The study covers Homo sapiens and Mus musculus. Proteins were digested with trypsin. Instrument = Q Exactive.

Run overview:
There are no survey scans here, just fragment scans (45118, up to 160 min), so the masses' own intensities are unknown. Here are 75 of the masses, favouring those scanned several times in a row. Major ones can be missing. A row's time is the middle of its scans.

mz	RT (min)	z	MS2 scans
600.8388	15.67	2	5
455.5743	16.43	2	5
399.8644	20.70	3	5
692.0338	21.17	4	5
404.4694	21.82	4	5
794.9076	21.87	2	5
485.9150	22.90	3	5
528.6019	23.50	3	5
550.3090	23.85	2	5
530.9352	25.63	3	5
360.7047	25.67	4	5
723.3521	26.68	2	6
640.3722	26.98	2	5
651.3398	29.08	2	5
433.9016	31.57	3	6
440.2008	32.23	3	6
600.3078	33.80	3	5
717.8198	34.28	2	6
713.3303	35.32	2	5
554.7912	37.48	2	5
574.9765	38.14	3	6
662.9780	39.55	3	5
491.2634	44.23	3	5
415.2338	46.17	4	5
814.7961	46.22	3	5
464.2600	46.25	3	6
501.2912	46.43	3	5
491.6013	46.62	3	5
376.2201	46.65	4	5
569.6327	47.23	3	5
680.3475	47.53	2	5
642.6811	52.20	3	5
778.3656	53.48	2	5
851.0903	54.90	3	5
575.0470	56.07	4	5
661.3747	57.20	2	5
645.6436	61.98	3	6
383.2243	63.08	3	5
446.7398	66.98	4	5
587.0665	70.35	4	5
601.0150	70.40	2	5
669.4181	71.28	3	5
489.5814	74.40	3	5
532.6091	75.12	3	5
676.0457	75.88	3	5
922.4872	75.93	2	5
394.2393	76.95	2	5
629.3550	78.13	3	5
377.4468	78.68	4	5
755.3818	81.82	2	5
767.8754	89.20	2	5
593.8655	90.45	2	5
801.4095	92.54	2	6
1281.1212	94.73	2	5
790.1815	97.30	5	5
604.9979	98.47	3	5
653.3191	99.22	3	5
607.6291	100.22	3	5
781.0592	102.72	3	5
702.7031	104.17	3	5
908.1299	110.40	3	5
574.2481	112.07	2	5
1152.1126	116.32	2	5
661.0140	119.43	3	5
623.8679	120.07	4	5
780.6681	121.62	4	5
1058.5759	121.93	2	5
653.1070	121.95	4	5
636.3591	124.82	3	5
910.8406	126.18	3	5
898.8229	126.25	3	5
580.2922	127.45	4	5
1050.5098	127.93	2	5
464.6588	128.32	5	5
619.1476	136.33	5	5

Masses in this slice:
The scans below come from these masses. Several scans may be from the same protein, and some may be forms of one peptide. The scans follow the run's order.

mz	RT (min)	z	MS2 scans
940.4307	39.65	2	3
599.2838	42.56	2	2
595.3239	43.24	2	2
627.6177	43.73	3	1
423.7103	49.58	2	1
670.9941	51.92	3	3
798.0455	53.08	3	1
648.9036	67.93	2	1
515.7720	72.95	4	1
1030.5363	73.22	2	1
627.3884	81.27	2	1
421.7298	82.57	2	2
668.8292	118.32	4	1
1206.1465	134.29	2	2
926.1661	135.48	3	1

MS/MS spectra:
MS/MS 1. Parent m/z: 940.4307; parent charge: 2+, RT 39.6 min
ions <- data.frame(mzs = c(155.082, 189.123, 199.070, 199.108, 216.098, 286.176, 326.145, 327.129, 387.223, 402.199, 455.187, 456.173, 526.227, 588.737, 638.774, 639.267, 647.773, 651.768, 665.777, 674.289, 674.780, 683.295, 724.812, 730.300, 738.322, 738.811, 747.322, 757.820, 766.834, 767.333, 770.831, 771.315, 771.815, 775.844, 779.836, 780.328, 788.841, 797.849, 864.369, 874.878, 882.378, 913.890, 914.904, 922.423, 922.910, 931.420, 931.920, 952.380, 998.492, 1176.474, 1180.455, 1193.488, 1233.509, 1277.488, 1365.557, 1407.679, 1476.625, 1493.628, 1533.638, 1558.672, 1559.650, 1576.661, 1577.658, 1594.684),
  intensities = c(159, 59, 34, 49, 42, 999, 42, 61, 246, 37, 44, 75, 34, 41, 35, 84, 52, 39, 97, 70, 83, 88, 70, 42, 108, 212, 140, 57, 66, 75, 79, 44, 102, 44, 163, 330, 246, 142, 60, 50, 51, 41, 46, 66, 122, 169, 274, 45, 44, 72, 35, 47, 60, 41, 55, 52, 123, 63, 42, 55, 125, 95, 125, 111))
Labelled peaks: y2 = 189.123, y3 = 286.176, y4 = 387.223, y10 = 998.492, y14 = 1407.679, b2 = 216.098, b8 = 882.378, b11 = 1193.488, b12²⁺ = 647.773, b13 = 1365.557, b13²⁺ = 683.295, b14 = 1493.628, b14²⁺ = 747.322, b15 = 1594.684, b15²⁺ = 797.849, b17²⁺ = 874.878, b2-NH3 = 199.070, b3-H2O = 326.145, b3-NH3 = 327.129, b4-H2O = 455.187, b4-NH3 = 456.173, b5-H2O = 526.227, b8-H2O = 864.369, b9-NH3 = 952.380, b11-NH3 = 1176.474, b11-NH3²⁺ = 588.737, b12-H2O²⁺ = 638.774, b12-NH3²⁺ = 639.267, b13-H2O²⁺ = 674.289, b13-NH3²⁺ = 674.780, b14-NH3 = 1476.625, b14-H2O²⁺ = 738.322, b14-NH3²⁺ = 738.811, b15-H2O = 1576.661, b15-NH3 = 1577.658, b15-H2O²⁺ = 788.841, precursor-H2O²⁺ = 931.420, precursor-NH3²⁺ = 931.920, int PG = 155.082, int TP = 199.108, int TAQT = 402.199
Proposed sequence: QSQEASNHSSHTAQTPGI
Estimated probability: 0.99
Source protein: Large ribosomal subunit protein bL17m (MRPL17, Q9NRX2)

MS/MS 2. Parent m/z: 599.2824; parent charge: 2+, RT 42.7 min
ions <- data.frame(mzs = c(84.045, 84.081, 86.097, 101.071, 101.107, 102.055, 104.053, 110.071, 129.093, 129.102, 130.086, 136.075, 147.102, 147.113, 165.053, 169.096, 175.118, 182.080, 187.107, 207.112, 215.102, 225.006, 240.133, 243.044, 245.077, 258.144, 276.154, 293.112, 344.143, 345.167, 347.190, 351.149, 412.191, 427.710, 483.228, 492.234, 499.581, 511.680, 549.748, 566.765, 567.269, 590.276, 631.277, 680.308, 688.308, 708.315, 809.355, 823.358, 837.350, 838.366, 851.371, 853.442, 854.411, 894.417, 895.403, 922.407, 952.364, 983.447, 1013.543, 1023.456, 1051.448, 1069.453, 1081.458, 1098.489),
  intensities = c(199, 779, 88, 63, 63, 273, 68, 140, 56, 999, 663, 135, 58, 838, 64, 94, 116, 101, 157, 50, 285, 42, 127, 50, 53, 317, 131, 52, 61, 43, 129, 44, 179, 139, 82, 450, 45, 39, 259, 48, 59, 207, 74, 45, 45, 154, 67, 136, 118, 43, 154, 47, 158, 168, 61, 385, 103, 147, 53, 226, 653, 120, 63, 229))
Labelled peaks: y1 = 147.113, y2 = 276.154, y3 = 347.190, y5 = 567.269, y7 = 854.411, y7²⁺ = 427.710, y8 = 983.447, y8²⁺ = 492.234, y9 = 1098.489, y9²⁺ = 549.748, b2 = 215.102, b3 = 344.143, b5 = 631.277, b6 = 688.308, b7 = 851.371, b8 = 922.407, b9 = 1051.448, y1-H2O = 129.102, y1-NH3 = 130.086, y2-H2O = 258.144, y8-H2O²⁺ = 483.228, y9-NH3 = 1081.458, a2 = 187.107, a8 = 894.417, a9 = 1023.456, precursor-H2O²⁺ = 590.276, int DE = 245.077, int MRG = 345.167, imm E-H2O = 84.045, imm K-NH3 = 84.081, imm K = 101.107, imm E = 102.055, imm M = 104.053, imm Y = 136.075
Proposed sequence: VDEMRGYAEK
Estimated probability: 0.99
Source protein: Large ribosomal subunit protein bL17m (MRPL17, Q9NRX2)

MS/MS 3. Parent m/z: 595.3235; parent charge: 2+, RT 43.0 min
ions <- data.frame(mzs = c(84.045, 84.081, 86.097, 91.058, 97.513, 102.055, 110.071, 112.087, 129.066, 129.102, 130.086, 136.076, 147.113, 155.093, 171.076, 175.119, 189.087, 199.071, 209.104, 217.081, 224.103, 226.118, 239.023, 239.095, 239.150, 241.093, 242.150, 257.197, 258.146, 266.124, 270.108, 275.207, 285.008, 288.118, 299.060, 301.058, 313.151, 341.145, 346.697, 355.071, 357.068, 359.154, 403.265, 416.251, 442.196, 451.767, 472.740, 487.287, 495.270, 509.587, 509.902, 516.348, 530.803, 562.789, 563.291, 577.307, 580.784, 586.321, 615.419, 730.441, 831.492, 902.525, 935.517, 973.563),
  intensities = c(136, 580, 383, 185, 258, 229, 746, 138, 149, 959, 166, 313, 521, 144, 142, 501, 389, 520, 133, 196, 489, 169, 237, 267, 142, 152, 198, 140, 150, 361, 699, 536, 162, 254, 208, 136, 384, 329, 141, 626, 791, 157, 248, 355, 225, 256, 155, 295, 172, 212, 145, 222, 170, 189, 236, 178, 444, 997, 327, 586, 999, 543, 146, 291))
Labelled peaks: y1 = 147.113, y2 = 275.207, y3 = 403.265, y4 = 516.348, y5 = 615.419, y6 = 730.441, y7 = 831.492, y7²⁺ = 416.251, y8 = 902.525, y8²⁺ = 451.767, y9 = 973.563, y9²⁺ = 487.287, y10²⁺ = 530.803, b2 = 217.081, b3 = 288.118, b4 = 359.154, y1-H2O = 129.102, y1-NH3 = 130.086, y2-H2O = 257.197, b2-H2O = 199.071, b3-H2O = 270.108, b4-H2O = 341.145, b5-H2O = 442.196, a1 = 102.055, a2 = 189.087, precursor-H2O²⁺ = 586.321, int LQ = 242.150, imm E-H2O = 84.045, imm K-NH3 = 84.081, imm L/I = 86.097
Proposed sequence: ESAATDVLQKK
Estimated probability: 0.99
Source protein: DnaJ homolog subfamily C member 11 (DNAJC11, Q9NVH1)

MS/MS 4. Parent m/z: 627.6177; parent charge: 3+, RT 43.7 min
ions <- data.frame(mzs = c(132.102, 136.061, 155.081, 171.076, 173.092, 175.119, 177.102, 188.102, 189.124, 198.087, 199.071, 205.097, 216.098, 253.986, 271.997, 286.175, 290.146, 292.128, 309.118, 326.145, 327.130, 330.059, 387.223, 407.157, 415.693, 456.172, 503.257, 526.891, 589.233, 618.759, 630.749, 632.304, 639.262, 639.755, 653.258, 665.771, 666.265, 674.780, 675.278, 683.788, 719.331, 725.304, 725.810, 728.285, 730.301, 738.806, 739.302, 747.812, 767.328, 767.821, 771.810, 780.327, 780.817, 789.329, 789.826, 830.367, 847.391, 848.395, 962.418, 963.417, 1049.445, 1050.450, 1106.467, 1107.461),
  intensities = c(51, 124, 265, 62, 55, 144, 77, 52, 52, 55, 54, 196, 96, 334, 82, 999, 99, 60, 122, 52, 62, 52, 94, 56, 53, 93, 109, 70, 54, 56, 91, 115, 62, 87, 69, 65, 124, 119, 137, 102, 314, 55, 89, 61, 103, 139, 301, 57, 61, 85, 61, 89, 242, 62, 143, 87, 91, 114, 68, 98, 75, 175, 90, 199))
Relative to scan 1, the neutral mass is about 0.98 Da heavier. Shared peaks include that scan's b2, y2, y3 and y4. Shifted by that mass, divided by the ion's charge: that scan's b13²⁺ to 683.788, b14²⁺ to 747.812.
Labelled peaks: y1 = 132.102, y2 = 189.124, y3 = 286.175, y4 = 387.223, b2 = 216.098, b13²⁺ = 683.788, b14²⁺ = 747.812, b2-H2O = 198.087, b2-NH3 = 199.071, b3-H2O = 326.145, b3-NH3 = 327.130, b4-NH3 = 456.172, b7-H2O = 728.285, b11-NH3²⁺ = 589.233, b12-H2O²⁺ = 639.262, b12-NH3²⁺ = 639.755, b13-H2O²⁺ = 674.780, b14-H2O²⁺ = 738.806, b14-NH3²⁺ = 739.302, b15-H2O²⁺ = 789.329, b15-NH3²⁺ = 789.826, a2 = 188.102, b13-H2O²⁺+i = 675.278
Proposed sequence: QSQEASN[+0.9840]HSSHTAQTPGI
Estimated probability: 0.80
Alternative assignments: QSQEASNHSSHTAQ[+0.9840]TPGI (0.05); something else (0.15)
Same sequence; the site is what is uncertain.
Source protein: Large ribosomal subunit protein bL17m (MRPL17, Q9NRX2)

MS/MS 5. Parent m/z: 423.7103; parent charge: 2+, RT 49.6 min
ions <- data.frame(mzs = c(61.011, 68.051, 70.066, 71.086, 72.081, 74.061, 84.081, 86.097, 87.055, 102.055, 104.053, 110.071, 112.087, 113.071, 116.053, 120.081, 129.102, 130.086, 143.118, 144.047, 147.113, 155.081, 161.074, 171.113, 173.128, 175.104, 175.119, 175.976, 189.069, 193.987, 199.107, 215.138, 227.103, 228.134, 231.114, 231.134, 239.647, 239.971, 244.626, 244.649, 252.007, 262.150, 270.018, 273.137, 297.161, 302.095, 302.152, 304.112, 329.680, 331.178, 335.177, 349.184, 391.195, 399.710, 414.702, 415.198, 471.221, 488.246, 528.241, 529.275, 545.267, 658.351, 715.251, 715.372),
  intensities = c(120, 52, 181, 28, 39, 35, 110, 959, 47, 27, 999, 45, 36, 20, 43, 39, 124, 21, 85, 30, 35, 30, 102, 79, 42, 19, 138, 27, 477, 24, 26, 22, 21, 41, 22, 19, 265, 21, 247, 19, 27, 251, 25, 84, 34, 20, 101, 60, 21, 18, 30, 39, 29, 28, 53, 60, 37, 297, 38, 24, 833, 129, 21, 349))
Labelled peaks: y1 = 175.119, y2 = 262.150, y3 = 391.195, y4 = 488.246, y4²⁺ = 244.626, y5 = 545.267, y5²⁺ = 273.137, y6 = 658.351, y6²⁺ = 329.680, y7 = 715.372, b2 = 189.069, b3 = 302.152, y4-NH3 = 471.221, y5-NH3 = 528.241, y7-H2O²⁺ = 349.184, a2 = 161.074, precursor-H2O²⁺ = 414.702, precursor-NH3²⁺ = 415.198, int GL-CO = 143.118, int GP = 155.081, int GL = 171.113, int PE-CO = 199.107, int PE = 227.103, int GLG = 228.134, imm P = 70.066, imm L/I = 86.097, imm E = 102.055, imm M = 104.053, imm R-NH3 = 112.087
Proposed sequence: MGLGPESR
Estimated probability: 0.99
Source protein: Large ribosomal subunit protein bL17m (MRPL17, Q9NRX2)

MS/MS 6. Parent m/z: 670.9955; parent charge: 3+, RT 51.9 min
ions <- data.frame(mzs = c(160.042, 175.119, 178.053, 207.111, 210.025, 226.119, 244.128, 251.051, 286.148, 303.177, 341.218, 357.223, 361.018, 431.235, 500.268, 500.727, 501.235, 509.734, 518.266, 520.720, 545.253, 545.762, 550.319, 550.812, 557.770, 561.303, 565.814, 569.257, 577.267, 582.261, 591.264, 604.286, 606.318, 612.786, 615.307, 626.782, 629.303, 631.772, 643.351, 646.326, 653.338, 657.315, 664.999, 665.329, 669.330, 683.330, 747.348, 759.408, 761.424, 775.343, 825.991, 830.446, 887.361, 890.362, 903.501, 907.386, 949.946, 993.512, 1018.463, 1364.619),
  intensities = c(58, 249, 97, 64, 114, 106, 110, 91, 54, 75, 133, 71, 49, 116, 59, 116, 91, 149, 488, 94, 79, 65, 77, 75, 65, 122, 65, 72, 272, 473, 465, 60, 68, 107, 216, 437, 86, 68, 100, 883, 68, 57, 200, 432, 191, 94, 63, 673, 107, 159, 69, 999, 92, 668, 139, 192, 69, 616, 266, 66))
Labelled peaks: y1 = 175.119, y2 = 303.177, y3 = 431.235, y4 = 518.266, y5 = 646.326, y6 = 759.408, y7 = 830.446, y8 = 993.512, y9²⁺ = 561.303, y14³⁺ = 604.286, b3 = 357.223, b5 = 615.307, b6 = 775.343, b7 = 890.362, b8 = 1018.463, b8²⁺ = 509.734, b9²⁺ = 591.264, b10²⁺ = 626.782, b11²⁺ = 683.330, b12²⁺ = 747.348, y2-NH3 = 286.148, y4-NH3 = 501.235, y5-NH3 = 629.303, b8-H2O²⁺ = 500.727, b9-H2O²⁺ = 582.261, int DK = 244.128
Proposed sequence: ISREEC[+57.0215]DKYALQSQQR
Estimated probability: 0.99
Source protein: 3-ketoacyl-CoA thiolase, mitochondrial (ACAA2, P42765)

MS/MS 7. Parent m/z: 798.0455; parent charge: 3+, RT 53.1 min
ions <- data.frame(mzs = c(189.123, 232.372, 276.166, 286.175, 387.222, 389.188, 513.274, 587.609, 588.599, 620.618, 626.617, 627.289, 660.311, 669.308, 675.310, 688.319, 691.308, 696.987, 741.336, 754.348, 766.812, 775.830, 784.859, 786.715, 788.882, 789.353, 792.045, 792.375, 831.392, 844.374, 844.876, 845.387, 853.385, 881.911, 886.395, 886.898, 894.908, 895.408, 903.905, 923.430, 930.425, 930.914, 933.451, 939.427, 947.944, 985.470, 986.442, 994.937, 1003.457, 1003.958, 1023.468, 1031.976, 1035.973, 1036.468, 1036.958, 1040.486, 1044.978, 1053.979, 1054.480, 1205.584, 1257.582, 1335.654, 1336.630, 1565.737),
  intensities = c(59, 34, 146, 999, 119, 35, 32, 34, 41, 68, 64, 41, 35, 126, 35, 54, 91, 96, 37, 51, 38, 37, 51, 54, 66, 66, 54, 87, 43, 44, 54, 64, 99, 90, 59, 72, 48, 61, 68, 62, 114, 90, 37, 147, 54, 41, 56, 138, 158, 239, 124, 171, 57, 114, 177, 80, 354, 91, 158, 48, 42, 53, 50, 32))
Relative to scan 1, this peptide measures about 512.27 Da heavier. Recurring here: scan 1's y2, y3 and y4. Shifted by that mass, divided by the ion's charge: scan 1's b12²⁺ to 903.905 (b16²⁺ here), b13²⁺ to 939.427 (b17²⁺ here), b14²⁺ to 1003.457 (b18²⁺ here), b15²⁺ to 1053.979 (b19²⁺ here).
Labelled peaks: y2 = 189.123, y3 = 286.175, y4 = 387.222, y13 = 1336.630, b4 = 513.274, b8 = 985.470, b11 = 1257.582, b13²⁺ = 741.336, b14²⁺ = 784.859, b15²⁺ = 853.385, b16²⁺ = 903.905, b17²⁺ = 939.427, b18²⁺ = 1003.457, b19²⁺ = 1053.979, b15-H2O²⁺ = 844.374, b15-NH3²⁺ = 844.876, b16-H2O²⁺ = 894.908, b17-H2O²⁺ = 930.425, b17-NH3²⁺ = 930.914, b18-NH3²⁺ = 994.937, b19-H2O²⁺ = 1044.978, precursor-H2O³⁺ = 792.045, precursor-NH3³⁺ = 792.375, b16-H2O²⁺+i = 895.408, b18²⁺+i = 1003.958, b19²⁺+i = 1054.480
Proposed sequence: QDLRQSQEASNHSSHTAQTPGI
Estimated probability: 0.99
Source protein: Large ribosomal subunit protein bL17m (MRPL17, Q9NRX2)

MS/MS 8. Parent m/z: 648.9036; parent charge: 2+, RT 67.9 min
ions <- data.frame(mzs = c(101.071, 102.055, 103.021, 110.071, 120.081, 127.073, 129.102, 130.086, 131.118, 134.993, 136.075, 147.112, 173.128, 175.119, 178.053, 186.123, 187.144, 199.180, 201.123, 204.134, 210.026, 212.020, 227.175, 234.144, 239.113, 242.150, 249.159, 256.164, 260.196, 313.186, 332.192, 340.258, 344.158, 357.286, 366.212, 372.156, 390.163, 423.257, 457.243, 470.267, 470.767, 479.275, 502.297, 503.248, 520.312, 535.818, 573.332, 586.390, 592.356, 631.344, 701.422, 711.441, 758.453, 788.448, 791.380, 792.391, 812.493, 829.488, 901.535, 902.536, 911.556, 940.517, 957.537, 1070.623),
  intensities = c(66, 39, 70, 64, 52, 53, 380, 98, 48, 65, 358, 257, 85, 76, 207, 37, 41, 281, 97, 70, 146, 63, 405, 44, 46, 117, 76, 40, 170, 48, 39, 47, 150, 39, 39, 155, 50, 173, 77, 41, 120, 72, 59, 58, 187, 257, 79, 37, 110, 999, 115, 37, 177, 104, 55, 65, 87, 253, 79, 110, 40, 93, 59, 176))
Labelled peaks: y1 = 147.112, y2 = 204.134, y3 = 332.192, y5 = 502.297, y6 = 573.332, y7 = 701.422, y8 = 758.453, y9 = 829.488, y10 = 957.537, y10²⁺ = 479.275, y11 = 1070.623, y11²⁺ = 535.818, y12²⁺ = 592.356, b2 = 227.175, b3 = 340.258, y1-H2O = 129.102, y1-NH3 = 130.086, y2-H2O = 186.123, y10-NH3 = 940.517, y10-NH3²⁺ = 470.767, a2 = 199.180, int AGL = 242.150, int LQA = 313.186, imm Q = 101.071
Proposed sequence: LLLQAGKAGLQGK
Estimated probability: 0.99
Source protein: rRNA methyltransferase 1, mitochondrial (MRM1, Q6IN84)

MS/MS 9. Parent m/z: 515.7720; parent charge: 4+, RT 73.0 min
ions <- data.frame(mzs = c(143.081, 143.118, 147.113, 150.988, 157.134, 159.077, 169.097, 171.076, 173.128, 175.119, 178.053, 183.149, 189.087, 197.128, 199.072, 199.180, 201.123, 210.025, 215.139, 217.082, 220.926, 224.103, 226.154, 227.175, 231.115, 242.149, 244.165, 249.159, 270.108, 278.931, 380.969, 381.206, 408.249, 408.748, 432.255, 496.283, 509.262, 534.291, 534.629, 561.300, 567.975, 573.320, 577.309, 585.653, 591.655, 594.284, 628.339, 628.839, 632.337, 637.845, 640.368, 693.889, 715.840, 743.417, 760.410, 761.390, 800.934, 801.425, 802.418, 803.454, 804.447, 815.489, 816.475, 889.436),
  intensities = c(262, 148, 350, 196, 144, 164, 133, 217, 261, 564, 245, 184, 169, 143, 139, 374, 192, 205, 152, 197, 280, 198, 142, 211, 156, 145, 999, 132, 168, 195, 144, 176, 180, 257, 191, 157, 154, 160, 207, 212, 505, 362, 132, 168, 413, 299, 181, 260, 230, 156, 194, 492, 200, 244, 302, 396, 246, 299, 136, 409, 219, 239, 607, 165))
Labelled peaks: y1 = 175.119, y4 = 432.255, y5 = 561.300, y6 = 632.337, y8 = 889.436, y9²⁺ = 509.262, y10²⁺ = 573.320, y12²⁺ = 693.889, y13²⁺ = 743.417, y14²⁺ = 800.934, y14³⁺ = 534.291, y15³⁺ = 567.975, y16³⁺ = 591.655, b2 = 217.082, y11-H2O²⁺ = 628.339, y11-NH3²⁺ = 628.839, b2-H2O = 199.072, b3-H2O = 270.108, b11-H2O²⁺ = 577.309, a2 = 189.087, y14³⁺+i = 534.629
Proposed sequence: ESAATDVLQKKQEAESAVR
Estimated probability: 0.99
Source protein: DnaJ homolog subfamily C member 11 (DNAJC11, Q9NVH1)

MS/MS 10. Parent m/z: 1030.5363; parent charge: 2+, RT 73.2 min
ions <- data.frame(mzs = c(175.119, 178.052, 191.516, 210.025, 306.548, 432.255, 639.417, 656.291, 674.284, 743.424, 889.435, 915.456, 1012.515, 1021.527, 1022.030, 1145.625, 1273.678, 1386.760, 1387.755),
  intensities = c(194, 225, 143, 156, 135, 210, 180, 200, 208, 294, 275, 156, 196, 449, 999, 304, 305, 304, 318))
Same neutral mass as scan 9, in a different charge state and at about the same time. Recurring here: that scan's y1, y4, y8 and y13²⁺.
Labelled peaks: y1 = 175.119, y4 = 432.255, y8 = 889.435, y10 = 1145.625, y11 = 1273.678, y12 = 1386.760, y13²⁺ = 743.424, b7-H2O = 656.291, precursor-H2O²⁺ = 1021.527, precursor-NH3²⁺ = 1022.030, y12+i = 1387.755
Proposed sequence: ESAATDVLQKKQEAESAVR
Estimated probability: 0.90
Source protein: DnaJ homolog subfamily C member 11 (DNAJC11, Q9NVH1)

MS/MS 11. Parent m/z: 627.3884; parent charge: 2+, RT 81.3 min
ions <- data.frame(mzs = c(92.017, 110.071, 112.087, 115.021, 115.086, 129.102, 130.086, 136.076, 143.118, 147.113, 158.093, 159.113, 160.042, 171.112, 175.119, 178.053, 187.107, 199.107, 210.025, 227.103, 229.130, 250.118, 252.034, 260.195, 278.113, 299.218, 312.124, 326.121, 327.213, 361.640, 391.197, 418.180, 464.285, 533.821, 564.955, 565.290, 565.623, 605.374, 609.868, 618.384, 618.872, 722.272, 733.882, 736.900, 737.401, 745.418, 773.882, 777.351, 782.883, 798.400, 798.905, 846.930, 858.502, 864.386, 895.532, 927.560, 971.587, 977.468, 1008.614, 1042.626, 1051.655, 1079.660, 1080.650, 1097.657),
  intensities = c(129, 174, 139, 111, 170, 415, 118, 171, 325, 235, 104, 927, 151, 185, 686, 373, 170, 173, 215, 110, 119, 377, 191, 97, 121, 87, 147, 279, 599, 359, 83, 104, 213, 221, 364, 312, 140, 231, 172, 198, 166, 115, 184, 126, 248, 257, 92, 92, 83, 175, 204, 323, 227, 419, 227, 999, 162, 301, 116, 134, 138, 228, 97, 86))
Labelled peaks: y1 = 175.119, y9 = 927.560, y9²⁺ = 464.285, b2 = 171.112, b3 = 327.213, b9 = 895.532, b10 = 1008.614, b11 = 1079.660, y1-NH3 = 158.093, y2-NH3 = 229.130, y10-NH3²⁺ = 533.821, a2 = 143.118, a3 = 299.218, a11 = 1051.655, precursor-H2O²⁺ = 618.384, precursor-NH3²⁺ = 618.872, imm R-NH3 = 112.087
Proposed sequence: GIRPGLTTVLAR
Estimated probability: 0.90
Source protein: DnaJ homolog subfamily C member 11 (DNAJC11, Q9NVH1)
Likely interfering peptide: SVPEDDGHALLAERIEK/3 at m/z 626.99, with y1 = 147.113, b2 = 187.107, y6 = 745.418, y7 = 858.502, y8 = 971.587, y9 = 1042.626

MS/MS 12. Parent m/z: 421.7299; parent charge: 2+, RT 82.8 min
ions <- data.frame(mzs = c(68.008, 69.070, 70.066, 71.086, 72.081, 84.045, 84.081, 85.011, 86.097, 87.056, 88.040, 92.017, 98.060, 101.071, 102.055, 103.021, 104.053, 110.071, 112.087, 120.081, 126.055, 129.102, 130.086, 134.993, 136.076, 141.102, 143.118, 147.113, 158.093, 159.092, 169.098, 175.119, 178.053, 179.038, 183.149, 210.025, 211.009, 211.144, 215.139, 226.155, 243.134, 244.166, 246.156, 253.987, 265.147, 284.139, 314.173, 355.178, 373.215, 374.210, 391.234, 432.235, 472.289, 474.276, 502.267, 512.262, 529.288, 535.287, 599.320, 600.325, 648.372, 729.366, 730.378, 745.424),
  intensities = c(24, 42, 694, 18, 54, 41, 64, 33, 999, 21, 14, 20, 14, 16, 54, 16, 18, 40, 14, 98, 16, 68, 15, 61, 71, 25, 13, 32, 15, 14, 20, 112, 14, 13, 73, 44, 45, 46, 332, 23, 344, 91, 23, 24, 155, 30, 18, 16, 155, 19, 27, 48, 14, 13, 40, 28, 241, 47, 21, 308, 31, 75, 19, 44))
Labelled peaks: y1 = 175.119, y2 = 246.156, y3 = 432.235, y4 = 529.288, y4²⁺ = 265.147, y5 = 600.325, y6 = 729.366, b2 = 243.134, b3 = 314.173, y1-NH3 = 158.093, y4-NH3 = 512.262, a2 = 215.139, int AP-CO = 141.102, int AP = 169.098, int PW = 284.139, int APW = 355.178, imm P = 70.066, imm E-H2O = 84.045, imm L/I = 86.097, imm E = 102.055, imm R-NH3 = 112.087, imm W = 159.092
Proposed sequence: IEAPWAR
Estimated probability: 0.99
Source protein: Large ribosomal subunit protein bL17m (MRPL17, Q9NRX2)

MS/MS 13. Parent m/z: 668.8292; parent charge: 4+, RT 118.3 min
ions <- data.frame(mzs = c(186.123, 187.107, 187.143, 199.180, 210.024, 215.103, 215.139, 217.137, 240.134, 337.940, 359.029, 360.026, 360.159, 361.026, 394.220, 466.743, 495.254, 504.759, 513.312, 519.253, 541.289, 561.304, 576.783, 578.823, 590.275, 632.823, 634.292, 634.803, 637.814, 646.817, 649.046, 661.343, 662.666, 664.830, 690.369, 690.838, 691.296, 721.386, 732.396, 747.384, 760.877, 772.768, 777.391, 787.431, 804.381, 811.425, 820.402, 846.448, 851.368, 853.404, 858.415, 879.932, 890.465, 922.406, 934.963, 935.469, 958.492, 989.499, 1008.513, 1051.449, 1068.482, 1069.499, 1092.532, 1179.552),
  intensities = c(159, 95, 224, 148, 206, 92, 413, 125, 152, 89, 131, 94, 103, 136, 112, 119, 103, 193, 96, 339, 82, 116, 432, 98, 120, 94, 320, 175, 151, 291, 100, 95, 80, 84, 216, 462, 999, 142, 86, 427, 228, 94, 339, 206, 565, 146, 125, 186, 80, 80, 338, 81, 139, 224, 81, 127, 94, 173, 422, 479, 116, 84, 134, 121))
Relative to scan 2, the neutral mass is about 1474.74 Da heavier. Shared peaks include that scan's b2, b7, b8 and b9.
Labelled peaks: y4 = 519.253, y6 = 691.296, y7 = 804.381, y8²⁺ = 466.743, y9 = 989.499, y9²⁺ = 495.254, y10²⁺ = 576.783, y11²⁺ = 634.292, y12²⁺ = 690.838, y13²⁺ = 747.384, y14²⁺ = 811.425, y14³⁺ = 541.289, y22³⁺ = 858.415, b2 = 215.103, b7 = 851.368, b8 = 922.406, b9 = 1051.449, b10 = 1179.552, b10²⁺ = 590.275, b11²⁺ = 646.817, b13²⁺ = 760.877, b16²⁺ = 934.963, b17³⁺ = 661.343, b11-H2O²⁺ = 637.814, a2 = 187.107, int GK = 186.123, b16²⁺+i = 935.469
Proposed sequence: VDEMRGYAEKLIDYGKLGDTNER
Estimated probability: 0.99
Source protein: Large ribosomal subunit protein bL17m (MRPL17, Q9NRX2)

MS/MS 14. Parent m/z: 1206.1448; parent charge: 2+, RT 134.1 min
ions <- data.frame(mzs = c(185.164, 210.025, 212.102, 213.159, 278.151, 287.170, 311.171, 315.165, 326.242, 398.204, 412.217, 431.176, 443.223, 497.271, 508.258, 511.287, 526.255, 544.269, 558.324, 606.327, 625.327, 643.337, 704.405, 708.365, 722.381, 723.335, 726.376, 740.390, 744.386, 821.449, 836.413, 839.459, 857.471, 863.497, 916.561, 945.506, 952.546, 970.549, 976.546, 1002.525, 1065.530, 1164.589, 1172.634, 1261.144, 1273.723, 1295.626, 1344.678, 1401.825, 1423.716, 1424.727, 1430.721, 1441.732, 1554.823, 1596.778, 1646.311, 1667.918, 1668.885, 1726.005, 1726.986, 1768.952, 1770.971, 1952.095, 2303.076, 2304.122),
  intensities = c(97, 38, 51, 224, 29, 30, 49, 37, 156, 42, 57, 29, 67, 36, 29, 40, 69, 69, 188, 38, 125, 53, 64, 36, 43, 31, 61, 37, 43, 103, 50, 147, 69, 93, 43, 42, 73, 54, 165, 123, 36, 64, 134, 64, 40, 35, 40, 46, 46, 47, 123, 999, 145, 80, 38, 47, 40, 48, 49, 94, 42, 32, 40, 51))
Labelled peaks: y6 = 704.405, y8 = 916.561, y11 = 1273.723, y12 = 1401.825, y15 = 1726.005, y15²⁺ = 863.497, y17 = 1952.095, y17²⁺ = 976.546
Proposed sequence: SSAVDPEPQVKLEDVLPLAFTR
Estimated probability: 0.90
Source protein: Heterochromatin protein 1-binding protein 3 (HP1BP3, Q5SSJ5)

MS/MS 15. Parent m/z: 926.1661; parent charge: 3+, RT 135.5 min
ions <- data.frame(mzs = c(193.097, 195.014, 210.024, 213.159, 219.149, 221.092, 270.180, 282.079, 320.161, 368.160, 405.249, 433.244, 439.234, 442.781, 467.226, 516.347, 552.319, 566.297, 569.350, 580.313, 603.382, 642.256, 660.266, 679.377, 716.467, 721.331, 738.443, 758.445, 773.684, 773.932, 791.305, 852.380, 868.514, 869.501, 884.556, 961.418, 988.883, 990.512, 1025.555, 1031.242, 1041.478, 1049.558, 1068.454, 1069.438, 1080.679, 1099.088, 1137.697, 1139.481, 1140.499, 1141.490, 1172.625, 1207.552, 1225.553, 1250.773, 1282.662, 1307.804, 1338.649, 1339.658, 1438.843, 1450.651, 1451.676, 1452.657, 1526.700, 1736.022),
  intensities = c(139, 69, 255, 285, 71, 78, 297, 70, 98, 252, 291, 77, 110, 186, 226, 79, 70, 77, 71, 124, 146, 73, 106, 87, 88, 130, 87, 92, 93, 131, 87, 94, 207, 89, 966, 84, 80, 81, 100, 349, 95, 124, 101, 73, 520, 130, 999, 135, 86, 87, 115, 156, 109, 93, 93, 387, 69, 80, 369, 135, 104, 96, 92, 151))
Labelled peaks: y5 = 516.347, y6 = 603.382, y7 = 716.467, y9 = 884.556, y9²⁺ = 442.781, y11 = 1080.679, y12 = 1137.697, y12²⁺ = 569.350, y13 = 1250.773, y14 = 1307.804, y15 = 1438.843, y18 = 1736.022, y18²⁺ = 868.514, y22²⁺ = 1049.558, y23²⁺ = 1099.088, y24²⁺ = 1172.625, y26²⁺ = 1282.662, b2 = 213.159, b3 = 270.180, b4 = 433.244, b5 = 580.313, b6 = 679.377, b10 = 1041.478, b12 = 1225.553, b13 = 1338.649, b15 = 1526.700, b12-H2O = 1207.552, b14-H2O = 1451.676, a4 = 405.249, a5 = 552.319, int GY-CO = 193.097, int GY = 221.092, int VGY = 320.161, int GYF = 368.160, int VGYF = 467.226, b13+i = 1339.658
Proposed sequence: IVGYFVSGCDPSIMGIGPVPAISGALKK
Estimated probability: 0.99
Source protein: 3-ketoacyl-CoA thiolase, mitochondrial (ACAA2, P42765)

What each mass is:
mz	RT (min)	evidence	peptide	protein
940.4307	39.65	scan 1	QSQEASNHSSHTAQTPGI	MRPL17
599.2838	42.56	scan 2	VDEMRGYAEK	MRPL17
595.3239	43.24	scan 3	ESAATDVLQKK	DNAJC11
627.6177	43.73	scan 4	QSQEASN[+0.9840]HSSHTAQTPGI (site uncertain)	MRPL17
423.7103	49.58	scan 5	MGLGPESR	MRPL17
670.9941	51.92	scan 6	ISREEC[+57.0215]DKYALQSQQR	ACAA2
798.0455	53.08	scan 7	QDLRQSQEASNHSSHTAQTPGI	MRPL17
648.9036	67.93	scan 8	LLLQAGKAGLQGK	MRM1
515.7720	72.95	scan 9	ESAATDVLQKKQEAESAVR	DNAJC11
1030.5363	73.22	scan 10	ESAATDVLQKKQEAESAVR	DNAJC11
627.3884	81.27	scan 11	GIRPGLTTVLAR	DNAJC11
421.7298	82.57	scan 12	IEAPWAR	MRPL17
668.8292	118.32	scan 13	VDEMRGYAEKLIDYGKLGDTNER	MRPL17
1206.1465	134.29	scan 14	SSAVDPEPQVKLEDVLPLAFTR	HP1BP3
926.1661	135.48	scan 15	IVGYFVSGCDPSIMGIGPVPAISGALKK	ACAA2

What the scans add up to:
- Scans 1, 2, 4, 5, 7, 12 and 13: 6 peptides of Large ribosomal subunit protein bL17m (MRPL17, Q9NRX2). These scans cover residues 18-25, 42-71 and 154-175 of its 175 residues.
- Scans 3, 9, 10 and 11: 3 peptides of DnaJ homolog subfamily C member 11 (DNAJC11, Q9NVH1). These scans cover residues 249-260 and 425-443 of its 559 residues.
- Scans 6 and 15: 2 peptides of 3-ketoacyl-CoA thiolase, mitochondrial (ACAA2, P42765). These scans cover residues 174-189 and 279-306 of its 397 residues.